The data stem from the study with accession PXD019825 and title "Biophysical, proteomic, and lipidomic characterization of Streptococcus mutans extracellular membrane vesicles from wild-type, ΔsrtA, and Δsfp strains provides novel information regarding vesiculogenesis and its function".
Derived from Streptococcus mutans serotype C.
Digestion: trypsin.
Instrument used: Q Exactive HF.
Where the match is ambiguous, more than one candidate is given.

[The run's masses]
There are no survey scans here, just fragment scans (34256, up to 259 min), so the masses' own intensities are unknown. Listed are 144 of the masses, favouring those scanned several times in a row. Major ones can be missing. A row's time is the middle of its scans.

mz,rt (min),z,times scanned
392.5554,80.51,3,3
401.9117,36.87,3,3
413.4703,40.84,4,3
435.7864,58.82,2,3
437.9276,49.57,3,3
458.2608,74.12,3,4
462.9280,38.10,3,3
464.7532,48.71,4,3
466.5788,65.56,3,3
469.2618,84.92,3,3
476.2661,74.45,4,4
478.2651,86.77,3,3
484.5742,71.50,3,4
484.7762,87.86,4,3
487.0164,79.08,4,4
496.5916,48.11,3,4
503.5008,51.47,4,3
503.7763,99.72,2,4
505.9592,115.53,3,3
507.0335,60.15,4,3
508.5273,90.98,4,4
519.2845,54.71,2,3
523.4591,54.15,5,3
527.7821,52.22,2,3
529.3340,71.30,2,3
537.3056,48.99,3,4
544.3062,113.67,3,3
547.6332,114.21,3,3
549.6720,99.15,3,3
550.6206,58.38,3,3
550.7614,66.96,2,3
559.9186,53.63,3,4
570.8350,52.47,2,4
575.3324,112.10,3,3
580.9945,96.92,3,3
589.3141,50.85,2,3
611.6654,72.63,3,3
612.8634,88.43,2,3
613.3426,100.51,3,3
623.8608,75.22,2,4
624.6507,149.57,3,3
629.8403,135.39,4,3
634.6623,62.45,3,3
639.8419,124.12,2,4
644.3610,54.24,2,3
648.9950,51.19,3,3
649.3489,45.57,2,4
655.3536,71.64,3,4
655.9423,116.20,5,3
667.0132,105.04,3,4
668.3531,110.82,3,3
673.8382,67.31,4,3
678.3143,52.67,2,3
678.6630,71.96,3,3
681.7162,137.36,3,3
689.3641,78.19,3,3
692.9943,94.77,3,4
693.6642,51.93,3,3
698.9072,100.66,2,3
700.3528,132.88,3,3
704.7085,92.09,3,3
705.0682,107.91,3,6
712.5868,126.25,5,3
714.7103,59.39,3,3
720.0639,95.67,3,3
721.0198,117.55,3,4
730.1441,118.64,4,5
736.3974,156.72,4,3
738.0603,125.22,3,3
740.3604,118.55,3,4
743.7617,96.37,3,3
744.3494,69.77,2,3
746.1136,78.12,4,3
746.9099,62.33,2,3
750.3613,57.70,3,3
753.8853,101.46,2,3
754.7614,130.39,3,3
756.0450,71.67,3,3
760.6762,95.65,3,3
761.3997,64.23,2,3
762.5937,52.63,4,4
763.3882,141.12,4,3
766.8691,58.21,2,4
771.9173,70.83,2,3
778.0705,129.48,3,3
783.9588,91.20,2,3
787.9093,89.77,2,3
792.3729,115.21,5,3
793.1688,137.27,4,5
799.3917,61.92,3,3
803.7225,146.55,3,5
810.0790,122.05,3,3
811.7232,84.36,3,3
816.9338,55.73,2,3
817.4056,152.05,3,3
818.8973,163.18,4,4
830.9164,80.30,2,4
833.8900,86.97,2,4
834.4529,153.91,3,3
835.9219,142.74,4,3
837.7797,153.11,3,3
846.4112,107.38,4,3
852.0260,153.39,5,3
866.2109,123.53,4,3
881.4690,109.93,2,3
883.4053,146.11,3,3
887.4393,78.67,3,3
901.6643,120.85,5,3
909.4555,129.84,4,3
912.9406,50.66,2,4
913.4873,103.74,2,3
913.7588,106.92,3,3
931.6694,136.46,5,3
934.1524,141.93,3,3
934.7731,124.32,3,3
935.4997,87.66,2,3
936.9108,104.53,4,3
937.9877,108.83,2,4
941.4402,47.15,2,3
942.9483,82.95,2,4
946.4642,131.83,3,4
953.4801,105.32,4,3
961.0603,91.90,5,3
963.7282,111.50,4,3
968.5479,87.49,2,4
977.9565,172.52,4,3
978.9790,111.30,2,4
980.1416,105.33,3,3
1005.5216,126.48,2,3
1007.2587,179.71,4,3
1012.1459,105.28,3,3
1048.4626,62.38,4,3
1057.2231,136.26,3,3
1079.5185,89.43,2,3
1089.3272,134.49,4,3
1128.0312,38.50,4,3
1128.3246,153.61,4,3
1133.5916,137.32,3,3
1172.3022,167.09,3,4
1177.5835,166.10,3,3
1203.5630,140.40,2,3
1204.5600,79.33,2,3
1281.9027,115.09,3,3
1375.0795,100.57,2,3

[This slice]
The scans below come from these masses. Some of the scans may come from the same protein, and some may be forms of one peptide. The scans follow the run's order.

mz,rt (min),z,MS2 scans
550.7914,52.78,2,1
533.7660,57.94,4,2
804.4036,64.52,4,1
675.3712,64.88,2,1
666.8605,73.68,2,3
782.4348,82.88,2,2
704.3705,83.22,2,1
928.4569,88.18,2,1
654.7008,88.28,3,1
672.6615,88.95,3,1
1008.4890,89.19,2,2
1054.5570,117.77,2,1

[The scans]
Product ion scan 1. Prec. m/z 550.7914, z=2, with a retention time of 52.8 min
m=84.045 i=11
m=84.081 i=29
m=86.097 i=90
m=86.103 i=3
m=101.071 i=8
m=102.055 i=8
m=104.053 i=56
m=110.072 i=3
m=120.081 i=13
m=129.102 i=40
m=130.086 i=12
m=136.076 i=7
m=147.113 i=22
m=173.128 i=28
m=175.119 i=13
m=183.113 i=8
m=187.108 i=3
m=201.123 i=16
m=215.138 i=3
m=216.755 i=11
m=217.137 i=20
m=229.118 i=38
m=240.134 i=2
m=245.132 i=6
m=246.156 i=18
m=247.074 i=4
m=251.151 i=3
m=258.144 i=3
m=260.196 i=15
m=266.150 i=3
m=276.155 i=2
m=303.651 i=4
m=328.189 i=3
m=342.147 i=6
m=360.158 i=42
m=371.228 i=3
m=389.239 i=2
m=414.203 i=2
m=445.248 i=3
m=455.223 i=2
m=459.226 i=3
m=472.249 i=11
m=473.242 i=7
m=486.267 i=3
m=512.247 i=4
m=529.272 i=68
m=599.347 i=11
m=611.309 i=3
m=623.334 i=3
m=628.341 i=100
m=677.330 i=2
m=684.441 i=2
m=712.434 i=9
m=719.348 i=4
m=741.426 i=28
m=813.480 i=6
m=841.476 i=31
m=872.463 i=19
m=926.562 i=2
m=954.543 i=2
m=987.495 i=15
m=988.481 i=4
Match: IDMIVGPEAR
Match probability: 0.99
Source protein: Adenine phosphoribosyltransferase (apt, Q8DT95)
Marked peaks: 84.045 imm(E-H2O), 86.097 imm(L/I), 102.055 imm(E), 104.053 imm(M), 175.119 y1, 201.123 a2, 217.137 internal MI-CO, 229.118 b2, 245.132 internal MI, 246.156 y2, 247.074 internal DM, 342.147 b3-H2O, 360.158 b3, 445.248 a4, 455.223 y4-NH3, 459.226 internal DMIV, 472.249 y4, 473.242 b4, 512.247 y5-NH3, 529.272 y5, 611.309 y6-NH3, 628.341 y6, 741.426 y7, 872.463 y8, 987.495 y9

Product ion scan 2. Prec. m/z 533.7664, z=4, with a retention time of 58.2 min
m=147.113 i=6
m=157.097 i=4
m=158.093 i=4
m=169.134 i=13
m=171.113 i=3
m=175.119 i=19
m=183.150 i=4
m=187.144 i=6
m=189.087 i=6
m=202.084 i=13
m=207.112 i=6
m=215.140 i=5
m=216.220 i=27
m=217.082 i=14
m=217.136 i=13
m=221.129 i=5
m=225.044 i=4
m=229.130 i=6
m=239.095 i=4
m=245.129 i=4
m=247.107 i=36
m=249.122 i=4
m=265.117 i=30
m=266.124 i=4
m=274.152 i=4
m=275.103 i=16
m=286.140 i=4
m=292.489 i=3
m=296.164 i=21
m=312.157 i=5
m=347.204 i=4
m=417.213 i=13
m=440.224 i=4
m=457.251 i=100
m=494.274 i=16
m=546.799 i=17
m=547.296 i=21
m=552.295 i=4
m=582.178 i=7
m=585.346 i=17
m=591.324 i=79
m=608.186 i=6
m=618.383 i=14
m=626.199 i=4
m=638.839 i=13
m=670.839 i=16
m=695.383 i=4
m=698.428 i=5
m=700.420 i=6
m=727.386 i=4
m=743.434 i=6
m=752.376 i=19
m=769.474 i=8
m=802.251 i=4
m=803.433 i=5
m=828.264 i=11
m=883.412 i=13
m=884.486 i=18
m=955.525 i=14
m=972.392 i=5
Match: EYGIDTLTM[Oxidation]HADAIKPGQR
Match probability: 0.99
Source protein: Adenine phosphoribosyltransferase (apt, Q8DT95)
Marked peaks: 158.093 y1-NH3, 175.119 y1, 229.130 y4(2+), 265.117 a2, 275.103 b2-H2O, 286.140 internal GID, 440.224 y4-NH3, 457.251 y4, 546.799 y10(2+), 547.296 y10(2+) M+1, 585.346 y5, 638.839 y12-CH4SO(2+), 670.839 y12(2+), 695.383 y13-CH4SO(2+), 698.428 y6, 727.386 y13(2+), 769.474 y7, 884.486 y8, 955.525 y9

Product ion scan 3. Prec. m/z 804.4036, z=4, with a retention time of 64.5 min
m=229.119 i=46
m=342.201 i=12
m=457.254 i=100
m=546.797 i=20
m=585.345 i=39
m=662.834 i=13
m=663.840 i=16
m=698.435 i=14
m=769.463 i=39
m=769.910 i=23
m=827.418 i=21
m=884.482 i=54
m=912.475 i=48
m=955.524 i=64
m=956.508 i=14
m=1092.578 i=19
Compared with scan 2, this peptide measures about 1082.55 Da heavier. Recurring here: scan 2's y4, y5, y6, y7, y8, y9 and y10(2+).
Match: EVIEAHYEKEYGIDTLTMHADAIKPGQR
Match probability: 0.90
Source protein: Adenine phosphoribosyltransferase (apt, Q8DT95)
Marked peaks: 229.119 b2, 342.201 b3, 457.254 y4, 546.797 y10(2+), 585.345 y5, 662.834 y12(2+), 698.435 y6, 769.463 y7, 769.910 y14(2+), 827.418 y15(2+), 884.482 y8, 912.475 y17(2+), 955.524 y9, 1092.578 y10

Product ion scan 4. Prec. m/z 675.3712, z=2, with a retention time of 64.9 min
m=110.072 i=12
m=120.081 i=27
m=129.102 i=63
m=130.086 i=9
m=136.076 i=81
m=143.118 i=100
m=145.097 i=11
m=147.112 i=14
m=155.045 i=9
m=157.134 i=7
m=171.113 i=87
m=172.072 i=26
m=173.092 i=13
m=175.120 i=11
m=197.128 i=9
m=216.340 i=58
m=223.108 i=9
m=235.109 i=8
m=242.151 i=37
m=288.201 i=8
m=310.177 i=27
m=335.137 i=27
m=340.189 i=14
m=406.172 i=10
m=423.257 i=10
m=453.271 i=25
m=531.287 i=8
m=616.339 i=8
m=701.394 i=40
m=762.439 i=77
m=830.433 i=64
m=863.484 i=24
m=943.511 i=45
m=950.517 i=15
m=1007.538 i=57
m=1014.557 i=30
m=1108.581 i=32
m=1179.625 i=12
Match: GLATGSTPLELYK
Match probability: 0.99
Source protein: Glucosamine-6-phosphate deaminase (nagB, Q8DV70)
Marked peaks: 129.102 y1-H2O, 130.086 y1-NH3, 136.076 imm(Y), 143.118 a2, 145.097 internal AT-CO, 147.112 y1, 171.113 b2, 173.092 internal AT, 242.151 b3, 310.177 y2, 423.257 y3, 453.271 internal PLEL, 762.439 y6, 863.484 y7, 950.517 y8, 1007.538 y9, 1108.581 y10, 1179.625 y11

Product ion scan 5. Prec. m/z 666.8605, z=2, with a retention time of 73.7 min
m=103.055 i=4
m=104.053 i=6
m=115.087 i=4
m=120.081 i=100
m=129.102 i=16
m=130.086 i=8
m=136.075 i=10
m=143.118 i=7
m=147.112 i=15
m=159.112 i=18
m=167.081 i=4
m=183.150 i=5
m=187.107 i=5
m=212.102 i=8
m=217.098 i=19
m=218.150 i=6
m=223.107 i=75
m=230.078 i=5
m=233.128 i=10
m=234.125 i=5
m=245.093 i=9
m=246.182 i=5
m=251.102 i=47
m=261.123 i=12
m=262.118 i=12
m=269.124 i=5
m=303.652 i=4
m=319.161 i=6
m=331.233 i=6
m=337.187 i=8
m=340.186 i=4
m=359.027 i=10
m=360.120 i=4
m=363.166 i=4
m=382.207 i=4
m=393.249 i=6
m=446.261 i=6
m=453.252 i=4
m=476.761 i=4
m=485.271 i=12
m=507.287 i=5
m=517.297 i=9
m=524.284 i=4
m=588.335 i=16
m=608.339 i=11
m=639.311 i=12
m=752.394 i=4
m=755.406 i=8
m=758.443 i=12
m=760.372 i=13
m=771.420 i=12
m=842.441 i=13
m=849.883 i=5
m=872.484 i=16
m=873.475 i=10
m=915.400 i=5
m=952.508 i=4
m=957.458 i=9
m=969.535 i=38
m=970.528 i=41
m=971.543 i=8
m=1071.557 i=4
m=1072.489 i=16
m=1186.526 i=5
Match: SYLPNGLAADLAK
Match probability: 0.99
Source protein: Glucosamine-6-phosphate deaminase (nagB, Q8DV70)
Marked peaks: 129.102 y1-H2O, 130.086 y1-NH3, 136.075 imm(Y), 147.112 y1, 218.150 y2, 223.107 a2, 251.102 b2, 269.124 internal PNG, 331.233 y3, 382.207 internal LPNG, 446.261 y4, 476.761 y10-NH3(2+), 485.271 y10(2+), 517.297 y5, 524.284 internal PNGLAA, 588.335 y6, 758.443 y8, 872.484 y9, 952.508 y10-NH3, 969.535 y10

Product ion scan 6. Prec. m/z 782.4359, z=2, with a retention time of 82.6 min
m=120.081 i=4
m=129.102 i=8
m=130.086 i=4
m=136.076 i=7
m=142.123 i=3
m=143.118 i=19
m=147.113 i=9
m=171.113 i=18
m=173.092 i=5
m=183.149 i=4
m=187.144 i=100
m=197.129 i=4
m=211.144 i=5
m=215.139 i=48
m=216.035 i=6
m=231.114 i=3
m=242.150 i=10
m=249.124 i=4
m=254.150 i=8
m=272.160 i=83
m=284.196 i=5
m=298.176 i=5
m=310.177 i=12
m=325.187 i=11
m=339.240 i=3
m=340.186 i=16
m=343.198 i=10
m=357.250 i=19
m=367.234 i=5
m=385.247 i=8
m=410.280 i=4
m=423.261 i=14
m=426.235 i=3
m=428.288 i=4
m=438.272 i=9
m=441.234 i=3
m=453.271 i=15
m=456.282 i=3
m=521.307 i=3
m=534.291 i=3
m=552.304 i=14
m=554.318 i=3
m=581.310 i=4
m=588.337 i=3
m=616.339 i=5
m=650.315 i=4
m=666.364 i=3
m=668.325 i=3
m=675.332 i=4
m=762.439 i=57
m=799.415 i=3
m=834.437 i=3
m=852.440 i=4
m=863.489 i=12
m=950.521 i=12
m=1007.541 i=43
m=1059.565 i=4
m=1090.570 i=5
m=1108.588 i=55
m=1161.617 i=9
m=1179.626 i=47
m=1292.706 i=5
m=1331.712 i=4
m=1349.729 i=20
Compared with scan 4, the neutral mass is about 214.13 Da heavier. Recurring here: scan 4's y2, y3, y6, y7, y8, y9, y10 and y11. Moved by the same mass: scan 4's b2 to 385.247 (b4 here), b3 to 456.282 (b5 here).
Match: TLGLATGSTPLELYK
Match probability: 0.99
Source protein: Glucosamine-6-phosphate deaminase (nagB, Q8DV70)
Marked peaks: 129.102 y1-H2O, 130.086 y1-NH3, 136.076 imm(Y), 143.118 internal LG-CO, 147.113 y1, 171.113 internal LG, 173.092 internal AT, 183.149 internal PL-CO, 187.144 a2, 197.129 b2-H2O, 211.144 internal PL, 215.139 b2, 242.150 internal GLA, 254.150 b3-H2O, 272.160 b3, 284.196 internal LGL, 310.177 y2, 340.186 internal PLE, 343.198 internal GLAT, 357.250 a4, 367.234 b4-H2O, 385.247 b4, 423.261 y3, 428.288 a5, 438.272 b5-H2O, 441.234 internal TPLE, 453.271 internal PLEL, 456.282 b5, 534.291 y4-H2O, 552.304 y4, 581.310 y11-H2O(2+), 616.339 internal PLELY, 666.364 y13-H2O(2+), 762.439 y6, 863.489 y7, 950.521 y8, 1007.541 y9, 1090.570 y10-H2O, 1108.588 y10, 1161.617 y11-H2O, 1179.626 y11, 1292.706 y12, 1331.712 y13-H2O, 1349.729 y13

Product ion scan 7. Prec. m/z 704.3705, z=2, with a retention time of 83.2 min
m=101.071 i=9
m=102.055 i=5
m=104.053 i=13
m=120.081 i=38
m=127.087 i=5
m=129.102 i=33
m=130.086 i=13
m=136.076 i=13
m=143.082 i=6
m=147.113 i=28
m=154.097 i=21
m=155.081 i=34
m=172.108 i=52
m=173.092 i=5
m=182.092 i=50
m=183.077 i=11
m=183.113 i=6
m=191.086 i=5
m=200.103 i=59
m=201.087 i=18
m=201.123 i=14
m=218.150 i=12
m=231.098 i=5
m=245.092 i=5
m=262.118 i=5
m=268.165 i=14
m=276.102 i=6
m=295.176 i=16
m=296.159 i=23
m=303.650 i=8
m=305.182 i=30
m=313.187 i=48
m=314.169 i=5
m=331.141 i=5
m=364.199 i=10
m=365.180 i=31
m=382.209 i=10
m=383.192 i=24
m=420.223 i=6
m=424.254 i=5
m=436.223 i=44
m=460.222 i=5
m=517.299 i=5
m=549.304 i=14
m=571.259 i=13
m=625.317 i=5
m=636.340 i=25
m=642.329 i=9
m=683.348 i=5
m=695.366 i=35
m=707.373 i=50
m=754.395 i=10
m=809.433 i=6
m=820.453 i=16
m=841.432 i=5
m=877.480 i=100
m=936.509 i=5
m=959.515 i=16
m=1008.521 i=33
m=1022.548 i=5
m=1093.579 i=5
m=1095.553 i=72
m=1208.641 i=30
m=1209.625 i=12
Match: QAISMGLASIMSAK
Match probability: 0.99
Source protein: Glucosamine-6-phosphate deaminase (nagB, Q8DV70)
Marked peaks: 101.071 a1, 104.053 imm(M), 129.102 y1-H2O, 130.086 y1-NH3, 147.113 y1, 172.108 a2, 182.092 b2-H2O, 183.077 b2-NH3, 200.103 b2, 201.123 y2-NH3, 218.150 y2, 276.102 internal SMG, 295.176 b3-H2O, 296.159 b3-NH3, 305.182 y3, 313.187 b3, 382.209 b4-H2O, 383.192 b4-NH3, 436.223 y4, 549.304 y5, 571.259 b6-NH3, 636.340 y6, 683.348 b7-H2O, 695.366 precursor-H2O(2+), 707.373 y7, 754.395 b8-H2O, 820.453 y8, 841.432 b9-H2O, 877.480 y9, 1008.521 y10, 1095.553 y11, 1208.641 y12

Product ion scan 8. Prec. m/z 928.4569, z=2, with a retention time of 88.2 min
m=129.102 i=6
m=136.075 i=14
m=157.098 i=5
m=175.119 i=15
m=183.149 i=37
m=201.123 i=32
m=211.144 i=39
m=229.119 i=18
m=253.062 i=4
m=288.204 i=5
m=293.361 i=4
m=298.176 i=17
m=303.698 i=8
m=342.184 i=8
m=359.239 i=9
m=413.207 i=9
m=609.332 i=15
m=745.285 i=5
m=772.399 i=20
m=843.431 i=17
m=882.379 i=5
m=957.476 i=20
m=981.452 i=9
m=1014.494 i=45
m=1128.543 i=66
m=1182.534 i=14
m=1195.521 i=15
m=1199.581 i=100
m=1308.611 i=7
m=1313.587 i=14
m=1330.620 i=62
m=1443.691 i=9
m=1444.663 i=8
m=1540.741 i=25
Match: DISPLMANGNAYSYAIR
Match probability: 0.99
Source protein: Adenine phosphoribosyltransferase (apt, Q8DT95)
Marked peaks: 136.075 imm(Y), 175.119 y1, 183.149 internal PL-CO, 201.123 a2, 211.144 internal PL, 229.119 b2, 288.204 y2, 298.176 internal ISP, 342.184 internal PLM, 359.239 y3, 413.207 b4, 609.332 y5, 772.399 y6, 843.431 y7, 957.476 y8, 1014.494 y9, 1128.543 y10, 1182.534 y11-NH3, 1199.581 y11, 1313.587 y12-NH3, 1330.620 y12, 1443.691 y13, 1540.741 y14

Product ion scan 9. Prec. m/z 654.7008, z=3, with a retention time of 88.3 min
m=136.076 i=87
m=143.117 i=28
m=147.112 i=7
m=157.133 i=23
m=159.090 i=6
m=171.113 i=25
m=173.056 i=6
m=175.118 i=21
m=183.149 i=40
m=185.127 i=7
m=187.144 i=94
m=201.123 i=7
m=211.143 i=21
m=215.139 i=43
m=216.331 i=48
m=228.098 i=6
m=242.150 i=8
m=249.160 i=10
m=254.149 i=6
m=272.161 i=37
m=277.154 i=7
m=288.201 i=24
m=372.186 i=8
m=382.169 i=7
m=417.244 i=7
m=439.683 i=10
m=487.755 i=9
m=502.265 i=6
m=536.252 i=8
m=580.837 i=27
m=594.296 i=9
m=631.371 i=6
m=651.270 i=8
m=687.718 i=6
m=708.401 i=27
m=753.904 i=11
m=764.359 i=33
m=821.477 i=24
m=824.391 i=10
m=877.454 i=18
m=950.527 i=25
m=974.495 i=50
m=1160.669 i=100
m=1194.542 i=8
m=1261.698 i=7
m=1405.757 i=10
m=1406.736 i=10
Relative to scan 6, the neutral mass is about 398.22 Da heavier. The peaks in common include that scan's b2 and b3. Moved by the same mass: scan 6's y2 to 708.401 (y5 here), y3 to 821.477 (y6 here), y4 to 950.527 (y7 here), y6 to 1160.669 (y9 here), y7 to 1261.698 (y10 here).
Match: TLGLATGSTPLELYKEIR
Match probability: 0.99
Source protein: Glucosamine-6-phosphate deaminase (nagB, Q8DV70)
Marked peaks: 136.076 imm(Y), 143.117 internal LG-CO, 157.133 internal LA-CO, 171.113 internal LG, 175.118 y1, 183.149 internal PL-CO, 185.127 internal LA, 187.144 a2, 211.143 internal PL, 215.139 b2, 242.150 internal GLA, 249.160 internal LY-CO, 254.149 b3-H2O, 272.161 b3, 277.154 internal LY, 288.201 y2, 417.244 y3, 580.837 y9(2+), 631.371 y10(2+), 708.401 y5, 753.904 y13(2+), 821.477 y6, 950.527 y7, 1160.669 y9, 1261.698 y10, 1405.757 y12

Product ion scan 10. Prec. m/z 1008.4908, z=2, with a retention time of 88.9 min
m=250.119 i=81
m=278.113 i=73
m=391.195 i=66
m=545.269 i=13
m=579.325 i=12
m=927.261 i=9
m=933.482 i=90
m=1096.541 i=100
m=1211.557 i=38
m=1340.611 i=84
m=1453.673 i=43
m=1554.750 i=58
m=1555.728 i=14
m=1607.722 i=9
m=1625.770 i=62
Match: NYIATIEDYPQEGVTFR
Match probability: 0.99
Source protein: Adenine phosphoribosyltransferase (apt, Q8DT95)
Marked peaks: 250.119 a2, 278.113 b2, 391.195 b3, 545.269 b5-H2O, 579.325 y5, 933.482 y8, 1096.541 y9, 1211.557 y10, 1340.611 y11, 1453.673 y12, 1554.750 y13, 1625.770 y14

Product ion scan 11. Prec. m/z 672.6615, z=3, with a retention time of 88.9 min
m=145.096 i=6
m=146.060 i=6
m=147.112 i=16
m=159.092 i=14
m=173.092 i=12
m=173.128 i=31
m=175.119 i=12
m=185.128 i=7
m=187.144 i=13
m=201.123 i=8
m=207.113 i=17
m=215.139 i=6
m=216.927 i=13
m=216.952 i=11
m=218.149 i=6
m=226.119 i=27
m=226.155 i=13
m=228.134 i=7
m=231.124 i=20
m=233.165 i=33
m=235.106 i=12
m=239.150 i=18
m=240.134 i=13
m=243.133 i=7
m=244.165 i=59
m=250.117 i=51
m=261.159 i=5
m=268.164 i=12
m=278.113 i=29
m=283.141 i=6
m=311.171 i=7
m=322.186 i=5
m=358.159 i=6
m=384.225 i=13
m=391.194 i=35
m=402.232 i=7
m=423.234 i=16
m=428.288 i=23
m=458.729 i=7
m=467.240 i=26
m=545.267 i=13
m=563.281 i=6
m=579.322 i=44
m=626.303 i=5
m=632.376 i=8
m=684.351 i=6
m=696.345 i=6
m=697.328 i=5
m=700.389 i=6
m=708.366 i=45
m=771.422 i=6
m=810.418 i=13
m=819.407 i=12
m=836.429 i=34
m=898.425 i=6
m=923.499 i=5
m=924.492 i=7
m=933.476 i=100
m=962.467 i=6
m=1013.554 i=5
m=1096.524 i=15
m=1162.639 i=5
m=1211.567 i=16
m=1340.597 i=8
Same neutral mass as scan 10, in a different charge state and at about the same time. Recurring here: that scan's b2, b3, y5, y8, y10 and y11.
Match: NYIATIEDYPQEGVTFR
Match probability: 0.99
Source protein: Adenine phosphoribosyltransferase (apt, Q8DT95)
Marked peaks: 145.096 internal AT-CO, 173.092 internal AT, 173.128 internal VT-CO, 175.119 y1, 185.128 internal IA, 187.144 internal TI-CO, 201.123 internal VT, 215.139 internal TI, 226.119 internal PQ, 243.133 internal IE, 250.117 a2, 278.113 b2, 322.186 y2, 358.159 internal IED, 391.194 b3, 423.234 y3, 458.729 y8-NH3(2+), 467.240 y8(2+), 545.267 b5-H2O, 563.281 b5, 579.322 y5, 708.366 y6, 836.429 y7, 933.476 y8, 1211.567 y10, 1340.597 y11

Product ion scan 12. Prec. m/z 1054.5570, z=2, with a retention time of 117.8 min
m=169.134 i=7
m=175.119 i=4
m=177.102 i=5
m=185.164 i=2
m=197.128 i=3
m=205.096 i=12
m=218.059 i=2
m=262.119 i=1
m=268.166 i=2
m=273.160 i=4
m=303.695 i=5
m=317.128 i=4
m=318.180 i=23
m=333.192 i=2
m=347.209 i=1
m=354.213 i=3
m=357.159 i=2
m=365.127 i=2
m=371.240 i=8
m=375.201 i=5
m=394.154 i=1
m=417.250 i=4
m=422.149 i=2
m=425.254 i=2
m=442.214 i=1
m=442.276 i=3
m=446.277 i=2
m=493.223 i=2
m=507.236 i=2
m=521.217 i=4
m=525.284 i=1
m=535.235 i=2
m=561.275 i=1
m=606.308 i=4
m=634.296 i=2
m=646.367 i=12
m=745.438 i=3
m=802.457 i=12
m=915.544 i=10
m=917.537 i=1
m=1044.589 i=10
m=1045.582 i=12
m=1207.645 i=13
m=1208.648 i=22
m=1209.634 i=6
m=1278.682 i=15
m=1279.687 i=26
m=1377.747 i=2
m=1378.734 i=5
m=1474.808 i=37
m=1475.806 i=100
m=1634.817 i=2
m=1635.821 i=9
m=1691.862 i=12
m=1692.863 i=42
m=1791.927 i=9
Match: GFIVGC[Carbamidomethyl]PVAYELGVGFAPVR
Match probability: 0.99
Source protein: Adenine phosphoribosyltransferase (apt, Q8DT95)
Marked peaks: 175.119 y1, 177.102 a2, 205.096 b2, 268.166 internal PVA, 317.128 internal VGC[Carbamidomethyl], 318.180 b3, 354.213 y3-NH3, 357.159 internal C[Carbamidomethyl]PV, 371.240 y3, 375.201 internal VGFA, 417.250 b4, 425.254 y4-NH3, 442.276 y4, 606.308 a6, 634.296 b6, 646.367 y6, 745.438 y7, 802.457 y8, 915.544 y9, 1044.589 y10, 1207.645 y11, 1278.682 y12, 1377.747 y13, 1474.808 y14, 1634.817 y15, 1691.862 y16

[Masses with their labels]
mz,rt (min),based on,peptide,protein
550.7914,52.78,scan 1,IDMIVGPEAR,apt
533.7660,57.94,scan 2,EYGIDTLTM[Oxidation]HADAIKPGQR,apt
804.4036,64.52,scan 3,EVIEAHYEKEYGIDTLTMHADAIKPGQR,apt
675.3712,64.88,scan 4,GLATGSTPLELYK,nagB
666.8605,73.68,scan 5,SYLPNGLAADLAK,nagB
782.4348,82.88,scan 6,TLGLATGSTPLELYK,nagB
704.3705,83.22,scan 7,QAISMGLASIMSAK,nagB
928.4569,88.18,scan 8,DISPLMANGNAYSYAIR,apt
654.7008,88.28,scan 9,TLGLATGSTPLELYKEIR,nagB
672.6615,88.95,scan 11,NYIATIEDYPQEGVTFR,apt
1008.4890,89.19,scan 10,NYIATIEDYPQEGVTFR,apt
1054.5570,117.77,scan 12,GFIVGC[Carbamidomethyl]PVAYELGVGFAPVR,apt

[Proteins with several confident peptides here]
- Scans 1, 2, 3, 8, 10, 11 and 12: 6 peptides of Adenine phosphoribosyltransferase (apt, Q8DT95). These scans cover residues 5-38, 49-78 and 86-113 of its 172 residues.
- Scans 4, 5, 6, 7 and 9: 5 peptides of Glucosamine-6-phosphate deaminase (nagB, Q8DV70). These scans cover residues 30-47, 92-104 and 170-183 of its 233 residues.